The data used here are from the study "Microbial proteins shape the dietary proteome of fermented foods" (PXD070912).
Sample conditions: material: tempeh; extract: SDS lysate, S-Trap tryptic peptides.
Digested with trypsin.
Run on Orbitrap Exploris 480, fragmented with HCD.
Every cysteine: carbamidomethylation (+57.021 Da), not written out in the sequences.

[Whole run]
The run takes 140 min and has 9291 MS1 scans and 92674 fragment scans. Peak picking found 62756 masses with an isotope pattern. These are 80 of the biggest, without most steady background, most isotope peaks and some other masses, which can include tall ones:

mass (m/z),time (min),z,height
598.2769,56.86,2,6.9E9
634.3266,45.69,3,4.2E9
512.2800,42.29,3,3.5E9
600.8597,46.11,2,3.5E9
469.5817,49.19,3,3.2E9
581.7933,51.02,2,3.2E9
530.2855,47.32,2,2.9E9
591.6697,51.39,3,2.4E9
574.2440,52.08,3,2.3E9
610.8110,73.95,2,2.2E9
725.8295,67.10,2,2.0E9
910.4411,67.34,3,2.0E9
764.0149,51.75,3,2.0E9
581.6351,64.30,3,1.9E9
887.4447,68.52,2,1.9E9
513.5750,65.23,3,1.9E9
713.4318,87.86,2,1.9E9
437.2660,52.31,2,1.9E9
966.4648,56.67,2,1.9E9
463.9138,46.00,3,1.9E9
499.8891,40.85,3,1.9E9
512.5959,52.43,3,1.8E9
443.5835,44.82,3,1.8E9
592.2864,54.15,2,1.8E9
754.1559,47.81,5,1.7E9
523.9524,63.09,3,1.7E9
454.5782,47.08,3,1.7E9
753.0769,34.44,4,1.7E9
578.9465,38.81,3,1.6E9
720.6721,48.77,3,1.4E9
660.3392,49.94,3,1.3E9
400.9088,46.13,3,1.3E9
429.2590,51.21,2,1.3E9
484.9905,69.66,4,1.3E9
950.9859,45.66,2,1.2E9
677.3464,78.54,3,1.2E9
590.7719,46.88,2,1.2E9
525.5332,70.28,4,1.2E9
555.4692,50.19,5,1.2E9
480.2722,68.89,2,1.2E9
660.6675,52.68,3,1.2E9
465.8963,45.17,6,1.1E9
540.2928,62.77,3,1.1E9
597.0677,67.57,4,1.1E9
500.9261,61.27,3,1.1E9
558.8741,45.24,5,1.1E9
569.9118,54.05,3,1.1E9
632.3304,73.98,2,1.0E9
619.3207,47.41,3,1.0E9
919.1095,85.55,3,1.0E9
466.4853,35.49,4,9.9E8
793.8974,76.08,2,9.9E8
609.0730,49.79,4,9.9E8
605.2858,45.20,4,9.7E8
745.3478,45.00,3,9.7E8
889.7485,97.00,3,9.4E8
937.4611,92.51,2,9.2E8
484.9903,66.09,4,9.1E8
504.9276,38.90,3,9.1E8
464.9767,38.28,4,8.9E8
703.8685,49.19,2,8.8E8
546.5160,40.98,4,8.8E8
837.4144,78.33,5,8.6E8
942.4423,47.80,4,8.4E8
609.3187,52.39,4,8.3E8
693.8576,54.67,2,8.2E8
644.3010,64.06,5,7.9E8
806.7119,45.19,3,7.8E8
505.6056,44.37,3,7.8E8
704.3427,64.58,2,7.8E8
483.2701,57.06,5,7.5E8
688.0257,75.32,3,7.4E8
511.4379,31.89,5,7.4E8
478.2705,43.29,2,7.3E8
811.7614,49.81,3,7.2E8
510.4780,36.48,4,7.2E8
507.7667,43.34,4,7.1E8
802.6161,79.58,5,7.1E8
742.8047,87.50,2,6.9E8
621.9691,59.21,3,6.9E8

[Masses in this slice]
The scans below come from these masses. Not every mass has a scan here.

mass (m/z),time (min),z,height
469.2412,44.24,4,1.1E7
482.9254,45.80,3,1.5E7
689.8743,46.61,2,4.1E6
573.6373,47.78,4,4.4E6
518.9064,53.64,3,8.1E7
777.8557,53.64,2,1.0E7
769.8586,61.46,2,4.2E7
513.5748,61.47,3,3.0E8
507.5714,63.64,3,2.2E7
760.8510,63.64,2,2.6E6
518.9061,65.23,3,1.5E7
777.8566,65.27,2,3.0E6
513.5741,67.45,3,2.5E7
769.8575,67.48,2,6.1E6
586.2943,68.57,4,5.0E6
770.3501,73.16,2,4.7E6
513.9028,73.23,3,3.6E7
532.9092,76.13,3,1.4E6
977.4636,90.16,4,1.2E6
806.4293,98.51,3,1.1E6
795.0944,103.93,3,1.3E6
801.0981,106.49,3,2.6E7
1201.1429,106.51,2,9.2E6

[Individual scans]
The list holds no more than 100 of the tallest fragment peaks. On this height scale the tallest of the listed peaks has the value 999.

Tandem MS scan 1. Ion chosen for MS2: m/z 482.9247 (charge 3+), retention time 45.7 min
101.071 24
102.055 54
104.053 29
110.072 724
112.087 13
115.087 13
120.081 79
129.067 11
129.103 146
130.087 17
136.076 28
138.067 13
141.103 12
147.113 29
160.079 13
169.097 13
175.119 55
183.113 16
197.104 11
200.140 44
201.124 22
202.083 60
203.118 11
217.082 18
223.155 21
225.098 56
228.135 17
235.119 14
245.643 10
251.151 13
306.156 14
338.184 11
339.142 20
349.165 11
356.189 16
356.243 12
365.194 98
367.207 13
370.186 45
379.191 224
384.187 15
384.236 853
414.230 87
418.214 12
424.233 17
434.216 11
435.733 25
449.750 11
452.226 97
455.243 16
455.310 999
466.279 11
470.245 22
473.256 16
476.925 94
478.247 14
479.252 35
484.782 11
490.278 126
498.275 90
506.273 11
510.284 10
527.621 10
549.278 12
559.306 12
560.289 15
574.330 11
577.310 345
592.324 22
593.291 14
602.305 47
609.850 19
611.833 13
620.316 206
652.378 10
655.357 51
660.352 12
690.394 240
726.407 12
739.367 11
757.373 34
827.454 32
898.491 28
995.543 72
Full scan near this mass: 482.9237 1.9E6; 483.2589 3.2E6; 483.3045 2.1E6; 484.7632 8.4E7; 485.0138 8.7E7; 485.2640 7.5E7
Best hit: HSNIPAHISPAFR
Conf.: secure, 99%
Lower-ranked matches: n/a
Fragment ions:
mz,ion
175.119,y1
490.278,y4
245.643,y4²⁺
577.310,y5
690.394,y6
827.454,y7
414.230,y7²⁺
898.491,y8
449.750,y8²⁺
995.543,y9
498.275,y9²⁺
655.357,y12²⁺
225.098,b2
339.142,b3
452.226,b4
549.278,b5
620.316,b6
757.373,b7
379.191,b7²⁺
435.733,b8²⁺
479.252,b9²⁺
473.256,y4-NH3
560.289,y5-NH3
434.216,b4-H2O
602.305,b6-H2O
739.367,b7-H2O
370.186,b7-H2O²⁺
470.245,b9-H2O²⁺
197.104,a2
424.233,a4
592.324,a6
476.925,parent-H2O³⁺
141.103,internal-PA-CO
169.097,internal-PA
183.113,internal-IS-H2O
200.140,internal-NI-CO
201.124,internal-IS
202.083,internal-SN
223.155,internal-HI-CO
228.135,internal-NI
251.151,internal-HI
306.156,internal-PAH
338.184,internal-HIS
506.273,internal-PAHIS
110.072,H immonium
112.087,R-NH3 immonium
120.081,F immonium

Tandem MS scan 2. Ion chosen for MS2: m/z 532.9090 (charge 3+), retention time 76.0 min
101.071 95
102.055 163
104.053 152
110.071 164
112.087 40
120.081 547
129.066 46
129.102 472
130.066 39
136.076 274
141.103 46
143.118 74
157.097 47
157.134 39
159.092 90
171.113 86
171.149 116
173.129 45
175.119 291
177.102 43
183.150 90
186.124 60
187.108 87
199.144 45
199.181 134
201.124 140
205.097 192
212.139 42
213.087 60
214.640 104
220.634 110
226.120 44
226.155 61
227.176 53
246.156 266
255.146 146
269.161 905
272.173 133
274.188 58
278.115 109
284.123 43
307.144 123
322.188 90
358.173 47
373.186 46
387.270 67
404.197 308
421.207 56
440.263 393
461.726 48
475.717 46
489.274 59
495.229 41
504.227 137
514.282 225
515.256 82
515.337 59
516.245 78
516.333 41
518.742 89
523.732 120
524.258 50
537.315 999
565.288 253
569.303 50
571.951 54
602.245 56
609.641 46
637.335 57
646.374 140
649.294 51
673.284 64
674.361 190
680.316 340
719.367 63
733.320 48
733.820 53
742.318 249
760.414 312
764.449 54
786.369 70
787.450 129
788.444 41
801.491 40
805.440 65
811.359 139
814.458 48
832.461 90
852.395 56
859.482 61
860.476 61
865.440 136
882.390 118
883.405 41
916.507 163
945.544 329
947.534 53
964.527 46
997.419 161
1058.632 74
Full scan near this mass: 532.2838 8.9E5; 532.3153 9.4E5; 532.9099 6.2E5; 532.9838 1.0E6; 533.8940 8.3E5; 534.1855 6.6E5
Best hit: IGENK[Acetyl]DAM[Oxidation]DGWFR
Conf.: favoured, 75%
Lower-ranked matches: n/a
Fragment ions:
mz,ion
175.119,y1
322.188,y2
565.288,y4
680.316,y5
742.318,y12²⁺
171.113,b2
733.320,y12-H2O²⁺
143.118,a2
102.055,E immonium
104.053,M immonium
112.087,R-NH3 immonium
120.081,F immonium
159.092,W immonium
733.820,y12-H2O²⁺ M+1
Probably mixed in: LLGKFELSGIPPAPR, 3+, precursor 532.32. Ions: b2 227.176, y2 272.173, y4 440.263, y5 537.315, b7 801.491, b9 945.544, b10 1058.632

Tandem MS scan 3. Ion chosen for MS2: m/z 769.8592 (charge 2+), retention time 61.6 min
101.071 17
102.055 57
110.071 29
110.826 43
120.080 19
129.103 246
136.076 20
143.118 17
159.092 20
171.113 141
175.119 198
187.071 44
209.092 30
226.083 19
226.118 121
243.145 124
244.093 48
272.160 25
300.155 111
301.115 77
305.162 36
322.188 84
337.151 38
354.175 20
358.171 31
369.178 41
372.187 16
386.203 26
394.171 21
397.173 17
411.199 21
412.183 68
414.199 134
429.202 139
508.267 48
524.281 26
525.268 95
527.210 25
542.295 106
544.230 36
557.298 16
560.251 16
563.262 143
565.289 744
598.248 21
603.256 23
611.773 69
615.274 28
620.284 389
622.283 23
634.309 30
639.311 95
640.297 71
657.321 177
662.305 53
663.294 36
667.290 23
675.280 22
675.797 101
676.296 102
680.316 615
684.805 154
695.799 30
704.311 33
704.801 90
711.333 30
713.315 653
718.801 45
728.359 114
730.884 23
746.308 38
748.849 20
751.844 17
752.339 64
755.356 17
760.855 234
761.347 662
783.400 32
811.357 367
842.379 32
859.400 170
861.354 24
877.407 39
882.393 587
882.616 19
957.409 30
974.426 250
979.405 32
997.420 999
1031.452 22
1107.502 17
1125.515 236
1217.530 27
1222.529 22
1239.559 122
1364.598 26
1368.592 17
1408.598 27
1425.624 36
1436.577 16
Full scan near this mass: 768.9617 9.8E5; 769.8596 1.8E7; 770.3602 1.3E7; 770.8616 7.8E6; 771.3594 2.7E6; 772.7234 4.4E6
Best hit: IGENKDAMDGWFR
Conf.: secure, 99%
Lower-ranked matches: n/a
Fragment ions:
mz,ion
175.119,y1
322.188,y2
508.267,y3
565.289,y4
680.316,y5
811.357,y6
882.393,y7
997.420,y8
1125.515,y9
563.262,y9²⁺
1239.559,y10
620.284,y10²⁺
1368.592,y11
684.805,y11²⁺
1425.624,y12
713.315,y12²⁺
171.113,b2
300.155,b3
414.199,b4
542.295,b5
657.321,b6
728.359,b7
859.400,b8
974.426,b9
1031.452,b10
1217.530,b11
1364.598,b12
305.162,y2-NH3
662.305,y5-H2O
663.294,y5-NH3
979.405,y8-H2O
1107.502,y9-H2O
1222.529,y10-NH3
611.773,y10-NH3²⁺
675.797,y11-H2O²⁺
676.296,y11-NH3²⁺
1408.598,y12-NH3
704.311,y12-H2O²⁺
704.801,y12-NH3²⁺
397.173,b4-NH3
524.281,b5-H2O
525.268,b5-NH3
639.311,b6-H2O
640.297,b6-NH3
711.333,b7-NH3
842.379,b8-NH3
957.409,b9-NH3
143.118,a2
272.160,a3
386.203,a4
760.855,parent-H2O²⁺
761.347,parent-NH3²⁺
187.071,internal-GE
226.083,internal-EN-H2O
243.145,internal-NK
244.093,internal-EN
301.115,internal-GEN
354.175,internal-ENK-H2O
358.171,internal-NKD
372.187,internal-ENK
102.055,E immonium
120.080,F immonium
159.092,W immonium

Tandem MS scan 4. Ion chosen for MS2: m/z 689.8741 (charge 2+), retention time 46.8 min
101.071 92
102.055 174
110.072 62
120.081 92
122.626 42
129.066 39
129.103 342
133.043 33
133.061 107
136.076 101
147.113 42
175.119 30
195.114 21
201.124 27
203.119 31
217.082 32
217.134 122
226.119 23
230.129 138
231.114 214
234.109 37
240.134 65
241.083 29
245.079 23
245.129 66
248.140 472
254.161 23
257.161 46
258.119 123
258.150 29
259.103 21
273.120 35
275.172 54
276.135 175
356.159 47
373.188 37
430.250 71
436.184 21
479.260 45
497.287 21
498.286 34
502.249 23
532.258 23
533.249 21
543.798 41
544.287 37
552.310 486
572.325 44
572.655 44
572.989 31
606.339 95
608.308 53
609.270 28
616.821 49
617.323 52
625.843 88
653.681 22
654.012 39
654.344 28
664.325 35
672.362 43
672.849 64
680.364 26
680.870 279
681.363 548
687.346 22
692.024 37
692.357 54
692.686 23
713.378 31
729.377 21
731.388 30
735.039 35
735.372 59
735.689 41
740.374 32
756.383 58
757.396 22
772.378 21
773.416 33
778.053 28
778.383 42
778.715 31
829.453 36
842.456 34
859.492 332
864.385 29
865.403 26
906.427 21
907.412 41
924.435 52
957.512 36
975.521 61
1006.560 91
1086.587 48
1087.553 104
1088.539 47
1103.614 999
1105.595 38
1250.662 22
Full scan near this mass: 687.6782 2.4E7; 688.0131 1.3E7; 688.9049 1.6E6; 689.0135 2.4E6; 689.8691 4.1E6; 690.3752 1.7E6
Best hit: QFPFPRPPHQK
Conf.: secure, 99%
Lower-ranked matches: n/a
Fragment ions:
mz,ion
147.113,y1
275.172,y2
606.339,y5
859.492,y7
430.250,y7²⁺
1006.560,y8
1103.614,y9
552.310,y9²⁺
625.843,y10²⁺
276.135,b2
373.188,b3
773.416,b6
616.821,b10²⁺
129.103,y1-H2O
257.161,y2-H2O
1086.587,y9-NH3
543.798,y9-NH3²⁺
356.159,b3-NH3
502.249,b4-H2O
756.383,b6-NH3
1087.553,b9-NH3
608.308,b10-NH3²⁺
101.071,a1
248.140,a2
680.870,parent-H2O²⁺
681.363,parent-NH3²⁺
195.114,internal-PP
217.134,internal-FP-CO
245.129,internal-FP
254.161,internal-PR
498.286,internal-PFPR
110.072,H immonium
120.081,F immonium
617.323,b10²⁺ M+1

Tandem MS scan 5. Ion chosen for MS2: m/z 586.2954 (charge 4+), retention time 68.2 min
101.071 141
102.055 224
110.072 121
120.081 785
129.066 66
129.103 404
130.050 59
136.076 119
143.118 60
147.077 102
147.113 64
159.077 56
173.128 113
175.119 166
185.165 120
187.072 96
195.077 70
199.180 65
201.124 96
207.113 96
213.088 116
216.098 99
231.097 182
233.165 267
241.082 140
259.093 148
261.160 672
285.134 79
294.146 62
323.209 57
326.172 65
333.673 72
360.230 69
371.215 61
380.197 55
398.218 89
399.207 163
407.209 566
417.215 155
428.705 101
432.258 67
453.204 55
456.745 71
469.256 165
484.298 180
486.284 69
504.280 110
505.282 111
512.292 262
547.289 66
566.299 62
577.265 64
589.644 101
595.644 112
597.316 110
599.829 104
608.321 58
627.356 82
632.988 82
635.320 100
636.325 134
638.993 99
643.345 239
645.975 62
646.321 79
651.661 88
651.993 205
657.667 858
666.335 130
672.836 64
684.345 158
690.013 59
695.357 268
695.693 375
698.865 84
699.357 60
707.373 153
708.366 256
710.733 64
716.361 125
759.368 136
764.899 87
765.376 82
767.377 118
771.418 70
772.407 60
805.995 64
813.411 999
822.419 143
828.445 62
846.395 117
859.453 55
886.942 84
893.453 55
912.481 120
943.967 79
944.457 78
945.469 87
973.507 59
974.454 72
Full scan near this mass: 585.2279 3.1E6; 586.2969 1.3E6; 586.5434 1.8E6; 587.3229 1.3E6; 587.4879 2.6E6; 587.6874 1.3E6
Best hit: EEIGEENKQSSLEEIFK[Methyl]YR
Conf.: favoured, 70%
Lower-ranked matches: EEIGEENKQSSLE[Methyl]EIFKYR [outside chance, 5%]; EEIGEENKQSSLEE[Methyl]IFKYR [outside chance, 5%]
The fragments leave the site open.
Fragment ions for the leading candidate:
mz,ion
175.119,y1
627.356,y4
371.215,y8³⁺
599.829,y9²⁺
643.345,y10²⁺
707.373,y11²⁺
771.418,y12²⁺
828.445,y13²⁺
595.644,y14³⁺
657.667,y16³⁺
695.357,y17³⁺
259.093,b2
698.865,y11-NH3²⁺
241.082,b2-H2O
102.055,a1
231.097,a2
101.071,Q immonium
120.081,F immonium
136.076,Y immonium
695.693,y17³⁺ M+1

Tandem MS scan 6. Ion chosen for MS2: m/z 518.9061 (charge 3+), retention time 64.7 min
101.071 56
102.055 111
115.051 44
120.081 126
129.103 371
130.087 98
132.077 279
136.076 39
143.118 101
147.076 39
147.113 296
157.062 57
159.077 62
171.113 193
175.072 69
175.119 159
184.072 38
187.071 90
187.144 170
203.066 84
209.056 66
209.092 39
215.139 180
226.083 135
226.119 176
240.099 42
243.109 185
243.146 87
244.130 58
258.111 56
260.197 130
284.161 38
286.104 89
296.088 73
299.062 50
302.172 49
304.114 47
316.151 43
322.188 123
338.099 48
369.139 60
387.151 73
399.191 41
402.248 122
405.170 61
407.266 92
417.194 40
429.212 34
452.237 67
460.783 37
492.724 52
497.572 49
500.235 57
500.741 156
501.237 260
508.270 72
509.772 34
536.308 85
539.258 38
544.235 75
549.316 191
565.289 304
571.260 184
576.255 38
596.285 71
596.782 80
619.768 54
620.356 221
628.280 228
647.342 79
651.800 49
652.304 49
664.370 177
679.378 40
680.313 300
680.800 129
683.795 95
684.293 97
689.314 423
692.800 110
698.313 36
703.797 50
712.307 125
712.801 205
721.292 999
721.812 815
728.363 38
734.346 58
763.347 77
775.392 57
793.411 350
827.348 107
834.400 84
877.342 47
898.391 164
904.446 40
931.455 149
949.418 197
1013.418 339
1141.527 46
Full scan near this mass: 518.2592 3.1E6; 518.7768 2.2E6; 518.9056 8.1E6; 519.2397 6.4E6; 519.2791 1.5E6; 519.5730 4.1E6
Against scan 3, the neutral mass is about 15.99 Da heavier. Recurring here: that scan's b2, b7, y1, y2, y3, y4 and y5. Moved by the same mass, divided by the ion's charge: scan 3's y6 to 827.348, y7 to 898.391, y8 to 1013.418, y9²⁺ to 571.260, y10²⁺ to 628.280.
Best hit: IGENKDAM[Oxidation]DGWFR
Conf.: secure, 99%
Lower-ranked matches: n/a
Fragment ions:
mz,ion
175.119,y1
322.188,y2
508.270,y3
565.289,y4
680.313,y5
827.348,y6
898.391,y7
1013.418,y8
571.260,y9²⁺
628.280,y10²⁺
692.800,y11²⁺
171.113,b2
728.363,b7
405.170,y6-H2O²⁺
949.418,y8-CH4SO
539.258,y9-CH4SO²⁺
596.285,y10-CH4SO²⁺
619.768,y10-NH3²⁺
683.795,y11-H2O²⁺
684.293,y11-NH3²⁺
712.307,y12-H2O²⁺
712.801,y12-NH3²⁺
143.118,a2
497.572,parent-CH4SO³⁺
429.212,internal-GENK
102.055,E immonium
120.081,F immonium
596.782,y10-CH4SO²⁺ M+1

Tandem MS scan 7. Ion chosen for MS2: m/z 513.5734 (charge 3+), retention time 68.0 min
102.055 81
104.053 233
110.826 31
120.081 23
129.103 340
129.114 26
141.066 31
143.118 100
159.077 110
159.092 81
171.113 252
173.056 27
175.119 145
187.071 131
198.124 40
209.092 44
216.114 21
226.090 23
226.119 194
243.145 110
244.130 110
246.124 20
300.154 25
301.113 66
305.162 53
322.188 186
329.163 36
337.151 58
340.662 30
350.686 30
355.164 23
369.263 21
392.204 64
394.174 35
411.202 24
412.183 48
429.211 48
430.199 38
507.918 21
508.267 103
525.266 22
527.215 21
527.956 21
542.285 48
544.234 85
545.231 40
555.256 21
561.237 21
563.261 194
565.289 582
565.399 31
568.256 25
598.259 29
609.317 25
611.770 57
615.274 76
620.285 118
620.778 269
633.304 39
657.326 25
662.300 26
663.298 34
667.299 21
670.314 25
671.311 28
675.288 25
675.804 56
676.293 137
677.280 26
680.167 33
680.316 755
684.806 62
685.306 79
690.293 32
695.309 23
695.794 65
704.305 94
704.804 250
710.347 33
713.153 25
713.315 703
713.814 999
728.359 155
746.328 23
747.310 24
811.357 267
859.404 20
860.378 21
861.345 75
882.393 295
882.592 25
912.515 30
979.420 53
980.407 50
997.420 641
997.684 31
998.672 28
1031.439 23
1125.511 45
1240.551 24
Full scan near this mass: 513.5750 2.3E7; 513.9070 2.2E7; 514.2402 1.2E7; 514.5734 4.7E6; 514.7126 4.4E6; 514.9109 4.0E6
The same neutral mass as scan 3, in a different charge state, but 6 min later. Shared peaks include scan 3's y6, y7, y8, y9, y9²⁺, y10²⁺, y11²⁺ and y12²⁺.
Best hit: IGENKDAMDGWFR
Conf.: secure, 99%
Lower-ranked matches: n/a
Fragment ions:
mz,ion
175.119,y1
322.188,y2
508.267,y3
565.289,y4
680.316,y5
340.662,y5²⁺
811.357,y6
882.393,y7
997.420,y8
1125.511,y9
563.261,y9²⁺
620.285,y10²⁺
684.806,y11²⁺
713.315,y12²⁺
171.113,b2
300.154,b3
657.326,b6
329.163,b6²⁺
728.359,b7
859.404,b8
430.199,b8²⁺
1031.439,b10
305.162,y2-NH3
246.124,y3-NH3²⁺
662.300,y5-H2O
663.298,y5-NH3
979.420,y8-H2O
980.407,y8-NH3
611.770,y10-NH3²⁺
675.804,y11-H2O²⁺
676.293,y11-NH3²⁺
704.305,y12-H2O²⁺
704.804,y12-NH3²⁺
525.266,b5-NH3
710.347,b7-H2O
143.118,a2
159.077,internal-GE-CO
173.056,internal-DG
187.071,internal-GE
243.145,internal-NK
244.130,internal-KD
301.113,internal-GEN
429.211,internal-GENK
102.055,E immonium
104.053,M immonium
120.081,F immonium
129.114,R immonium
159.092,W immonium
685.306,y11²⁺ M+1
713.814,y12²⁺ M+1

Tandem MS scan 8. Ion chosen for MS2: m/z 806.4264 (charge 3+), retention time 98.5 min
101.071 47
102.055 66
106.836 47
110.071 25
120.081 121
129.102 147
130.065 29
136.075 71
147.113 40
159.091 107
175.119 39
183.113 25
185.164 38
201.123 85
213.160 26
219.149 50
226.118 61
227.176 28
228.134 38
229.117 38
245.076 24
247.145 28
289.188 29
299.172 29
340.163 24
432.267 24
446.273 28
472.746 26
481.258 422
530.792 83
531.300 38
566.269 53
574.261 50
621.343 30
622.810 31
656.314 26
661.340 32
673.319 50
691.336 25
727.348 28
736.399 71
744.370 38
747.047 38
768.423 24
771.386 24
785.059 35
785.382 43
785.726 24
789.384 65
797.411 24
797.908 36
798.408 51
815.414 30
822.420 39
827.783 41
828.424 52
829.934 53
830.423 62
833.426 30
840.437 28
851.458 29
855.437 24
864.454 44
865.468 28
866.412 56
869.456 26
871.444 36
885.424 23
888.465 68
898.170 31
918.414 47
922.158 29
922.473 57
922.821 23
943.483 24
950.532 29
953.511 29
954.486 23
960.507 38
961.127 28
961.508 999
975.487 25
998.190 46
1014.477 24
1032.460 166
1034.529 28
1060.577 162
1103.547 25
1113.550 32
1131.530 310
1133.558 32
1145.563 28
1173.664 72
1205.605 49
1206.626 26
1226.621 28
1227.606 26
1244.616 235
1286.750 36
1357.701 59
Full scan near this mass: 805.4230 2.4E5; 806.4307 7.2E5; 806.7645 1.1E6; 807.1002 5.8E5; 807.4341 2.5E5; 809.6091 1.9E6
Best hit: unassigned

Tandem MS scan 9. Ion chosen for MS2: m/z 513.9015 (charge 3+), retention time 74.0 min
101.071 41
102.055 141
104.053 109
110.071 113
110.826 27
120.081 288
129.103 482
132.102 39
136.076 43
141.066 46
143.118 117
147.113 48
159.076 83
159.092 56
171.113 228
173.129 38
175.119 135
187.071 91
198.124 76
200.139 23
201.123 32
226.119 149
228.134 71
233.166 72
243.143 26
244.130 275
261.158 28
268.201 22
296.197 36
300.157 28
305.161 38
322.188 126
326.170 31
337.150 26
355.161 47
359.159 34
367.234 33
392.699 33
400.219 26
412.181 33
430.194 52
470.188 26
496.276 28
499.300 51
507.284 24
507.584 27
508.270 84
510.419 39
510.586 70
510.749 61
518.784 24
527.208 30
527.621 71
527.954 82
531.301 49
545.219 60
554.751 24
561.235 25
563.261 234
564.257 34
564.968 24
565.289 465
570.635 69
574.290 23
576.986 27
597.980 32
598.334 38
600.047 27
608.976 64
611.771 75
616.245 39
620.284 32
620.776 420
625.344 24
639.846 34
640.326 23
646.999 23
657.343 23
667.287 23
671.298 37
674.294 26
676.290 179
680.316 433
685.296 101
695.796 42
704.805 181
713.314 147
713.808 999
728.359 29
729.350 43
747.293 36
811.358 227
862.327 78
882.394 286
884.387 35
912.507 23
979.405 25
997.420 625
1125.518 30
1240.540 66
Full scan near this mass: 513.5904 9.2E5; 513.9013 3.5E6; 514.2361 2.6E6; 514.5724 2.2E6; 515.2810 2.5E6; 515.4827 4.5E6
Against scan 3, the neutral mass is about 0.98 Da heavier. Shared peaks include scan 3's y3, y4, y5, y6, y7, y8, y9 and y9²⁺. Moved by the same mass, divided by the ion's charge: scan 3's b7 to 729.350, y10 to 1240.540, y10²⁺ to 620.776, y11²⁺ to 685.296, y12²⁺ to 713.808.
Best hit: IGEN[Deamidated]KDAMDGWFR
Conf.: secure, 99%
Lower-ranked matches: n/a
Fragment ions:
mz,ion
175.119,y1
322.188,y2
508.270,y3
565.289,y4
680.316,y5
811.358,y6
882.394,y7
997.420,y8
1125.518,y9
563.261,y9²⁺
1240.540,y10
620.776,y10²⁺
685.296,y11²⁺
713.808,y12²⁺
171.113,b2
300.157,b3
729.350,b7
305.161,y2-NH3
979.405,y8-H2O
554.751,y9-NH3²⁺
611.771,y10-H2O²⁺
676.290,y11-H2O²⁺
704.805,y12-H2O²⁺
674.294,b12-H2O²⁺
143.118,a2
159.076,internal-GE-CO
187.071,internal-GE
244.130,internal-N[Deamidated]K
359.159,internal-N[Deamidated]KD
430.194,internal-GEN[Deamidated]K
102.055,E immonium
104.053,M immonium
120.081,F immonium
159.092,W immonium

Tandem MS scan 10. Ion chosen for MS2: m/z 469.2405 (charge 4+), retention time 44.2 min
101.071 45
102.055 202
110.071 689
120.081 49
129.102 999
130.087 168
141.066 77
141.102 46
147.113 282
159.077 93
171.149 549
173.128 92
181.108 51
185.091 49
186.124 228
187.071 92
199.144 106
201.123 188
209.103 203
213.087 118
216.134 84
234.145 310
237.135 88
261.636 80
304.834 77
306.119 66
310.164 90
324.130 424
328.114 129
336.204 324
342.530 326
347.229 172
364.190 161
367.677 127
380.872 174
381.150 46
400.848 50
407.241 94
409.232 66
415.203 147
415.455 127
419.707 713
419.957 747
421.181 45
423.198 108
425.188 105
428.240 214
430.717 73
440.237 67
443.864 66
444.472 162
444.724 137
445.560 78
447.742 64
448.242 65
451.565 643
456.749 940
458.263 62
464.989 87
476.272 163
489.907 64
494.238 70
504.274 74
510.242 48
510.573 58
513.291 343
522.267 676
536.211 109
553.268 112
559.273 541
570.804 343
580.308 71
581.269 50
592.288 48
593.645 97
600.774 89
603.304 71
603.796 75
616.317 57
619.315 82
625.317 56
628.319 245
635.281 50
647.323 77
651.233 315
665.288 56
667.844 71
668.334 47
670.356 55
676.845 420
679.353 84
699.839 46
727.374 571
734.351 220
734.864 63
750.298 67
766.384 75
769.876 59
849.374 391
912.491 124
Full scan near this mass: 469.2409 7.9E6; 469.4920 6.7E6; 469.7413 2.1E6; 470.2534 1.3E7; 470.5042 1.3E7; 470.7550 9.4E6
Best hit: VVHADPDDLGKGGHELSK
Conf.: secure, 99%
Lower-ranked matches: n/a
Fragment ions:
mz,ion
147.113,y1
234.145,y2
347.229,y3
476.272,y4
670.356,y6
727.374,y7
364.190,y7²⁺
428.240,y8²⁺
912.491,y9
456.749,y9²⁺
304.834,y9³⁺
513.291,y10²⁺
342.530,y10³⁺
570.804,y11²⁺
380.872,y11³⁺
628.319,y12²⁺
676.845,y13²⁺
451.565,y13³⁺
489.907,y14³⁺
769.876,y15²⁺
559.273,y16³⁺
419.707,y16⁴⁺
444.472,y17⁴⁺
199.144,b2
336.204,b3
407.241,b4
522.267,b5
261.636,b5²⁺
619.315,b6
310.164,b6²⁺
734.351,b7
367.677,b7²⁺
849.374,b8
425.188,b8²⁺
510.242,b10²⁺
699.839,b14²⁺
129.102,y1-H2O
130.087,y1-NH3
216.134,y2-H2O
458.263,y4-H2O
447.742,y9-H2O²⁺
667.844,y13-H2O²⁺
668.334,y13-NH3²⁺
171.149,a2
464.989,parent-NH3⁴⁺
625.317,parent³⁺
159.077,internal-AD-CO
173.128,internal-LS-CO
181.108,internal-HA-CO
185.091,internal-DP-CO
186.124,internal-GK
187.071,internal-AD
201.123,internal-LS
209.103,internal-HA
213.087,internal-DP
237.135,internal-VH
324.130,internal-HAD
328.114,internal-DPD
381.150,internal-GGHE
421.181,internal-HADP
423.198,internal-VHAD
102.055,E immonium
110.071,H immonium
419.957,y16⁴⁺ M+1
444.724,y17⁴⁺ M+1
448.242,y9-H2O²⁺ M+1

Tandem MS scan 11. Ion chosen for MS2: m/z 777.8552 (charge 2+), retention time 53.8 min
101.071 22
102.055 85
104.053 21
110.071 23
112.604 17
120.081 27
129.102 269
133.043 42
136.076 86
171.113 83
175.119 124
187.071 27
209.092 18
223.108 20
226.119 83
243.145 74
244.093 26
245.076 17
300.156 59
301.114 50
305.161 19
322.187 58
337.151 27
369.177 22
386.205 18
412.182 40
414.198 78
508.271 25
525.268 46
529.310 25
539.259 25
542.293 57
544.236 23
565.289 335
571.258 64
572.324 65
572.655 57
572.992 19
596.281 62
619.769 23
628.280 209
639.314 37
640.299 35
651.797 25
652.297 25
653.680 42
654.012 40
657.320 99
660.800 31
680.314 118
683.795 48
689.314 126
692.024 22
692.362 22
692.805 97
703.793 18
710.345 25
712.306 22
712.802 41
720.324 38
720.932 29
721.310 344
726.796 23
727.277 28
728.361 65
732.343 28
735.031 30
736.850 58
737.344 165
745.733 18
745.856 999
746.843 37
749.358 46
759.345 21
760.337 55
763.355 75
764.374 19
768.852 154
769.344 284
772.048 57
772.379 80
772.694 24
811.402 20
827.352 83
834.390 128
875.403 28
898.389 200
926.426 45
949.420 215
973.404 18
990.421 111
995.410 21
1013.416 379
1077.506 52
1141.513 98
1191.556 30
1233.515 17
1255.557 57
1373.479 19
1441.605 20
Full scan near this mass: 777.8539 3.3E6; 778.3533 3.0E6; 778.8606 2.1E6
The same neutral mass as scan 6, at another charge, but 11 min earlier. The peaks in common include scan 6's y4, y5, y6, y7, y8, y9²⁺, y10²⁺ and y11²⁺.
Best hit: IGENKDAM[Oxidation]DGWFR
Conf.: secure, 99%
Lower-ranked matches: n/a
Fragment ions:
mz,ion
175.119,y1
322.187,y2
508.271,y3
565.289,y4
680.314,y5
827.352,y6
898.389,y7
1013.416,y8
1141.513,y9
571.258,y9²⁺
1255.557,y10
628.280,y10²⁺
692.805,y11²⁺
1441.605,y12
721.310,y12²⁺
171.113,b2
300.156,b3
414.198,b4
542.293,b5
657.320,b6
728.361,b7
990.421,b9
1233.515,b11
305.161,y2-NH3
763.355,y6-CH4SO
834.390,y7-CH4SO
949.420,y8-CH4SO
995.410,y8-H2O
1077.506,y9-CH4SO
539.259,y9-CH4SO²⁺
1191.556,y10-CH4SO
596.281,y10-CH4SO²⁺
619.769,y10-NH3²⁺
660.800,y11-CH4SO²⁺
683.795,y11-H2O²⁺
689.314,y12-CH4SO²⁺
712.306,y12-H2O²⁺
712.802,y12-NH3²⁺
525.268,b5-NH3
639.314,b6-H2O
640.299,b6-NH3
710.345,b7-H2O
926.426,b9-CH4SO
386.205,a4
745.856,parent-CH4SO²⁺
768.852,parent-H2O²⁺
769.344,parent-NH3²⁺
187.071,internal-GE
243.145,internal-NK
244.093,internal-EN
301.114,internal-GEN
102.055,E immonium
104.053,M immonium
120.081,F immonium

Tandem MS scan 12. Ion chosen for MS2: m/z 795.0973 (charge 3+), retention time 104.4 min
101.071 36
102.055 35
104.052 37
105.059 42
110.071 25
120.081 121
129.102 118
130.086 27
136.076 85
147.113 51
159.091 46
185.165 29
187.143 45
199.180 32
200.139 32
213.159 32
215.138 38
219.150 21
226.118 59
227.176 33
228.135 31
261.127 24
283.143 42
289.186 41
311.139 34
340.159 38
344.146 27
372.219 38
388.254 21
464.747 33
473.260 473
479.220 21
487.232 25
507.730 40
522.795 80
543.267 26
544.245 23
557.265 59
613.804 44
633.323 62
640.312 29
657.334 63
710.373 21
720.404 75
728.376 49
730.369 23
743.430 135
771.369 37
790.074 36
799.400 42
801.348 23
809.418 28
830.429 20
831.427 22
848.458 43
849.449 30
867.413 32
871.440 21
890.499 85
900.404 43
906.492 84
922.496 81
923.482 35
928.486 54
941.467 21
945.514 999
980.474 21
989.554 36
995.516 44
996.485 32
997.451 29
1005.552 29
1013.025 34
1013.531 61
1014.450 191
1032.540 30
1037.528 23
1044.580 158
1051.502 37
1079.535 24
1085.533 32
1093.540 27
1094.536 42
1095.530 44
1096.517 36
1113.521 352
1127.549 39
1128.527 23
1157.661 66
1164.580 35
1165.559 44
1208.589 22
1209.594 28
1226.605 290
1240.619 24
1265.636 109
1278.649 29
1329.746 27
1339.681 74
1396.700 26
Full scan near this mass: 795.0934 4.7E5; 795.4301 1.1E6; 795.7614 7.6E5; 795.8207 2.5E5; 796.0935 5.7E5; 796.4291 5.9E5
Best hit: VFD[Dehydrated]GELQEGGVLIVPQNFAVAAK
Conf.: uncertain, 40%
Lower-ranked matches: VFDGE[Dehydrated]LQEGGVLIVPQNFAVAAK [outside chance, 30%]; VFDGELQE[Dehydrated]GGVLIVPQNFAVAAK [outside chance, 15%]
The fragments leave the site open.
Fragment ions for the leading candidate:
mz,ion
147.113,y1
289.186,y3
388.254,y4
720.404,y7
848.458,y8
945.514,y9
473.260,y9²⁺
1044.580,y10
522.795,y10²⁺
1157.661,y11
771.369,b7
900.404,b8
1014.450,b10
1113.521,b11
1226.605,b12
1339.681,b13
129.102,y1-H2O
130.086,y1-NH3
200.139,y2-H2O
831.427,y8-NH3
928.486,y9-NH3
464.747,y9-NH3²⁺
1208.589,b12-H2O
219.150,a2
185.165,internal-VL-CO
199.180,internal-LI-CO
213.159,internal-VL
226.118,internal-PQ
227.176,internal-LI
340.159,internal-PQN
487.232,internal-PQNF
657.334,internal-PQNFAV
101.071,Q immonium
102.055,E immonium
120.081,F immonium
1209.594,b12-H2O M+1

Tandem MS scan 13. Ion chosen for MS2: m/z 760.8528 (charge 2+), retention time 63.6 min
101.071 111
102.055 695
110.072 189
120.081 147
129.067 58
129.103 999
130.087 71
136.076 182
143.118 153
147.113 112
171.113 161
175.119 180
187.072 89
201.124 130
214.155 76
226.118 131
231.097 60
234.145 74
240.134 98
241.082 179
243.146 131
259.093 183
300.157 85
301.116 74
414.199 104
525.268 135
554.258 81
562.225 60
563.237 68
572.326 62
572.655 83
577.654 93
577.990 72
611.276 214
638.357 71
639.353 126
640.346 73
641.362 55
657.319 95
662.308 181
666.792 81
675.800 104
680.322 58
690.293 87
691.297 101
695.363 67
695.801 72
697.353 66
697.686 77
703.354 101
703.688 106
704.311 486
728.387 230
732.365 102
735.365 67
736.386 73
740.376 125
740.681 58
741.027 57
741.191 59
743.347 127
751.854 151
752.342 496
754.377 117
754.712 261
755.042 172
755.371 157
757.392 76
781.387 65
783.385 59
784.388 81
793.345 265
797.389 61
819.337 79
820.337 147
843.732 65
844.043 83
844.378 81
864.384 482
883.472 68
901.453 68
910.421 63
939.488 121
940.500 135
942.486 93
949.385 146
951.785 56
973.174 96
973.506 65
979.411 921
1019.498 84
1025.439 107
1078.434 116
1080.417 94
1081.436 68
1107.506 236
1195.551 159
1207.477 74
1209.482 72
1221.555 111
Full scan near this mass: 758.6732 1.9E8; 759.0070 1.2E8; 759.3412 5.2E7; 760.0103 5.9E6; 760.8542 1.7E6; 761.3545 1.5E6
Against scan 7, this peptide measures about 18.01 Da lighter. The peaks in common include that scan's b2, b3, b6 and y1. Moved by the same mass: scan 7's y5 to 662.308, y6 to 793.345, y7 to 864.384, y8 to 979.411, y9 to 1107.506.
Best hit: IGENKDAMD[Dehydrated]GWFR
Conf.: probable, 85%
Lower-ranked matches: n/a
Fragment ions:
mz,ion
175.119,y1
662.308,y5
793.345,y6
864.384,y7
979.411,y8
1107.506,y9
554.258,y9²⁺
1221.555,y10
611.276,y10²⁺
675.800,y11²⁺
704.311,y12²⁺
171.113,b2
300.157,b3
414.199,b4
657.319,b6
666.792,y11-H2O²⁺
695.801,y12-NH3²⁺
525.268,b5-NH3
143.118,a2
751.854,parent-H2O²⁺
752.342,parent-NH3²⁺
301.116,internal-GEN
102.055,E immonium
120.081,F immonium

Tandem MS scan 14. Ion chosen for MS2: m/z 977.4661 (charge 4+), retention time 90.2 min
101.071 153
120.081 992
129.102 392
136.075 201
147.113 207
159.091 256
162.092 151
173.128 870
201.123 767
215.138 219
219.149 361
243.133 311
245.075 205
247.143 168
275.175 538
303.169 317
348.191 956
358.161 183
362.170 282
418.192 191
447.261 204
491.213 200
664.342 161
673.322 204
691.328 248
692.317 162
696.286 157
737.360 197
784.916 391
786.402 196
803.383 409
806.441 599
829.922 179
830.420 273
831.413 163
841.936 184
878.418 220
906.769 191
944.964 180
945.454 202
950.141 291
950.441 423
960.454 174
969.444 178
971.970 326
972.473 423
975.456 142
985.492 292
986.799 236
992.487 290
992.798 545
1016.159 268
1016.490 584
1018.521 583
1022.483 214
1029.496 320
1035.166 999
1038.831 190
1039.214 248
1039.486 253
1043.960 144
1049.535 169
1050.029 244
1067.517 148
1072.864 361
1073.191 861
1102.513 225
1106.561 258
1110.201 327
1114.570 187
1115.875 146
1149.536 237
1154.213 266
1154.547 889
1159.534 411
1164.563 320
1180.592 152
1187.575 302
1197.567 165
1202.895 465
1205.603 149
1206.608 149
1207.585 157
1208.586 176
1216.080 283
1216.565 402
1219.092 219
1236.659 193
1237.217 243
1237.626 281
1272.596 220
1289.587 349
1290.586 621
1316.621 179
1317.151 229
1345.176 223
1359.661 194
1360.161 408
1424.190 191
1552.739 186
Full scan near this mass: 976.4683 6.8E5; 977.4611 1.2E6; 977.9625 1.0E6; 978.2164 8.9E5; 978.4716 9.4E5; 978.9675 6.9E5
Best hit: SIFVDELGAQESSLLNCTPKEDFGGGHPDPNLTYAK
Conf.: secure, 99%
Lower-ranked matches: n/a
Fragment ions:
mz,ion
147.113,y1
806.441,y7
1018.521,y9
737.360,y14²⁺
971.970,y18²⁺
1022.483,y19²⁺
1102.513,y20²⁺
1159.534,y21²⁺
1216.080,y22²⁺
1272.596,y23²⁺
1359.661,y25²⁺
906.769,y25³⁺
1424.190,y26²⁺
1016.159,y28³⁺
1035.166,y29³⁺
1072.864,y30³⁺
1115.875,y31³⁺
1154.213,y32³⁺
201.123,b2
348.191,b3
447.261,b4
691.328,b6
129.102,y1-H2O
673.322,b6-H2O
786.402,b7-H2O
1208.586,b22-H2O²⁺
173.128,a2
358.161,internal-DEL
362.170,internal-FVD
491.213,internal-FVDE
101.071,Q immonium
120.081,F immonium
136.075,Y immonium
972.473,y18²⁺ M+1
1016.490,y28³⁺ M+1
1073.191,y30³⁺ M+1
1154.547,y32³⁺ M+1
1360.161,y25²⁺ M+1

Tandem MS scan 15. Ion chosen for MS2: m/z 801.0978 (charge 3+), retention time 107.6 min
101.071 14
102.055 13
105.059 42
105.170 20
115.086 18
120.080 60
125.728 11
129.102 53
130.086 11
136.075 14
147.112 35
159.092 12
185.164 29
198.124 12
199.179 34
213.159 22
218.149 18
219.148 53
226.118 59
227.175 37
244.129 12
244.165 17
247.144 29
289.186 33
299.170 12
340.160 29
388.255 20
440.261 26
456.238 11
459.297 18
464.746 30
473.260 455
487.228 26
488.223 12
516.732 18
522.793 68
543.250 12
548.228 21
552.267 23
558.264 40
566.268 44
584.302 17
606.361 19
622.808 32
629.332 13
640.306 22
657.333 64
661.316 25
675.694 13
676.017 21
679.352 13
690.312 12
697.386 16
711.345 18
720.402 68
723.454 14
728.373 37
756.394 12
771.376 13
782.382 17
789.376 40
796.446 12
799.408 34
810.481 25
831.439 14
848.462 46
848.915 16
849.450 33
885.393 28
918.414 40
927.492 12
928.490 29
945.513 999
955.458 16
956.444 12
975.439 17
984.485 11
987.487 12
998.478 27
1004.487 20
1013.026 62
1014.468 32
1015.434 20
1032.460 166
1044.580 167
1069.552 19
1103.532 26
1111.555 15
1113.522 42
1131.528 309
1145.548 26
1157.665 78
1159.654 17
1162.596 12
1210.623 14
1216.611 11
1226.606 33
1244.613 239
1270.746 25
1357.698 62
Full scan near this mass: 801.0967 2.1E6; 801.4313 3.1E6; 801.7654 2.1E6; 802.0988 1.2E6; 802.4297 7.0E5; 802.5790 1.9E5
Best hit: VFDGELQEGGVLIVPQNFAVAAK
Conf.: secure, 99%
Lower-ranked matches: n/a
Fragment ions:
mz,ion
147.112,y1
218.149,y2
289.186,y3
388.255,y4
606.361,y6
720.402,y7
848.462,y8
945.513,y9
473.260,y9²⁺
1044.580,y10
522.793,y10²⁺
1157.665,y11
1270.746,y12
247.144,b2
548.228,b5
661.316,b6
789.376,b7
918.414,b8
975.439,b9
1032.460,b10
1131.528,b11
1244.613,b12
1357.698,b13
129.102,y1-H2O
130.086,y1-NH3
831.439,y8-NH3
928.490,y9-NH3
464.746,y9-NH3²⁺
1069.552,y21-NH3²⁺
1015.434,b10-NH3
1113.522,b11-H2O
1226.606,b12-H2O
219.148,a2
1103.532,a11
1216.611,a12
185.164,internal-VL-CO
198.124,internal-PQ-CO
199.179,internal-LI-CO
213.159,internal-VL
226.118,internal-PQ
227.175,internal-LI
340.160,internal-PQN
487.228,internal-PQNF
558.264,internal-PQNFA
657.333,internal-PQNFAV
101.071,Q immonium
102.055,E immonium
120.080,F immonium

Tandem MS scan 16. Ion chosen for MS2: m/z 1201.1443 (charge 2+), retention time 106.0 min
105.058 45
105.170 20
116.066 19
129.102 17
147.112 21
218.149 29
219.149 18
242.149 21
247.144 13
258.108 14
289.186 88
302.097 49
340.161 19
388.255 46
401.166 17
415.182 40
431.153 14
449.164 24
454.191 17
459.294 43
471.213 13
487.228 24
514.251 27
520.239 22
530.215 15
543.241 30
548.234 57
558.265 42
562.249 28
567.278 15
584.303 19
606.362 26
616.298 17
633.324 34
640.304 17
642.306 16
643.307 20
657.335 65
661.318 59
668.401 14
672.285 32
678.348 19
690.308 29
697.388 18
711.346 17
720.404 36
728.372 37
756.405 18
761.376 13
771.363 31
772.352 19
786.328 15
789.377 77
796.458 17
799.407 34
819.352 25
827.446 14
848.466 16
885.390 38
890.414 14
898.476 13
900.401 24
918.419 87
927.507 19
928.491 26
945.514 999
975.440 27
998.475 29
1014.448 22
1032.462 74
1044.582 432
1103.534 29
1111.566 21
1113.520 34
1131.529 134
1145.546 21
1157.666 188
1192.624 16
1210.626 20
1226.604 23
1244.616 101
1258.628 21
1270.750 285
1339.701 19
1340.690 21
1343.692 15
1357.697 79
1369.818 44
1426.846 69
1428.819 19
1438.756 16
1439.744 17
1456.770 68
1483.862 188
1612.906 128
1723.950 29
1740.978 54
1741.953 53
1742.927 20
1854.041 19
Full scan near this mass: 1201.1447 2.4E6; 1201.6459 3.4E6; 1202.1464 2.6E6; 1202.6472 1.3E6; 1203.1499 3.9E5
Same neutral mass as scan 15, in a different charge state, but 2 min earlier. Shared peaks include that scan's y4, y6, y7, y8, y9, y10, y11 and y12.
Best hit: VFDGELQEGGVLIVPQNFAVAAK
Conf.: secure, 99%
Lower-ranked matches: n/a
Fragment ions:
mz,ion
147.112,y1
218.149,y2
289.186,y3
388.255,y4
459.294,y5
606.362,y6
720.404,y7
848.466,y8
945.514,y9
1044.582,y10
1157.666,y11
1270.750,y12
1369.818,y13
1426.846,y14
1483.862,y15
1612.906,y16
1854.041,y18
247.144,b2
548.234,b5
661.318,b6
789.377,b7
918.419,b8
975.440,b9
1032.462,b10
1131.529,b11
1244.616,b12
1357.697,b13
1456.770,b14
129.102,y1-H2O
928.491,y9-NH3
1723.950,y17-NH3
643.307,b6-H2O
771.363,b7-H2O
772.352,b7-NH3
900.401,b8-H2O
1014.448,b10-H2O
1113.520,b11-H2O
1226.604,b12-H2O
1438.756,b14-H2O
1439.744,b14-NH3
219.149,a2
520.239,a5
633.324,a6
1103.534,a11
1192.624,parent-NH3²⁺
242.149,internal-LQ
258.108,internal-QE
302.097,internal-DGE
340.161,internal-PQN
415.182,internal-DGEL
449.164,internal-FDGE
487.228,internal-PQNF
558.265,internal-PQNFA
657.335,internal-PQNFAV

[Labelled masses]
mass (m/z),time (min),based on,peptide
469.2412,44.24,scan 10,VVHADPDDLGKGGHELSK
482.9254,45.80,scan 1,HSNIPAHISPAFR
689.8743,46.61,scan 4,QFPFPRPPHQK
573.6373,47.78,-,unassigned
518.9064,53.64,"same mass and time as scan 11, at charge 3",IGENKDAM[Oxidation]DGWFR
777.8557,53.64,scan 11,IGENKDAM[Oxidation]DGWFR
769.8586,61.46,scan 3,IGENKDAMDGWFR
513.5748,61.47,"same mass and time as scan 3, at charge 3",IGENKDAMDGWFR
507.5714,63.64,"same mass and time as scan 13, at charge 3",IGENKDAMD[Dehydrated]GWFR
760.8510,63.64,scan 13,IGENKDAMD[Dehydrated]GWFR
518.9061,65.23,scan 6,IGENKDAM[Oxidation]DGWFR
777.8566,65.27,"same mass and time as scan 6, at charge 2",IGENKDAM[Oxidation]DGWFR
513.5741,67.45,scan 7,IGENKDAMDGWFR
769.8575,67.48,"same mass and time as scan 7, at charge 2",IGENKDAMDGWFR
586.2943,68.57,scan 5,EEIGEENKQSSLEEIFK[Methyl]YR (site uncertain)
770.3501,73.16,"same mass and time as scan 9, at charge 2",IGEN[Deamidated]KDAMDGWFR
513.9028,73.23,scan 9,IGEN[Deamidated]KDAMDGWFR
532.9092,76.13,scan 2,IGENK[Acetyl]DAM[Oxidation]DGWFR (uncertain)
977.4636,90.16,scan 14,SIFVDELGAQESSLLNCTPKEDFGGGHPDPNLTYAK
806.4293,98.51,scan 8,unassigned
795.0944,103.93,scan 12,VFD[Dehydrated]GELQEGGVLIVPQNFAVAAK (site uncertain)
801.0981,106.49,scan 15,VFDGELQEGGVLIVPQNFAVAAK
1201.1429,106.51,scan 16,VFDGELQEGGVLIVPQNFAVAAK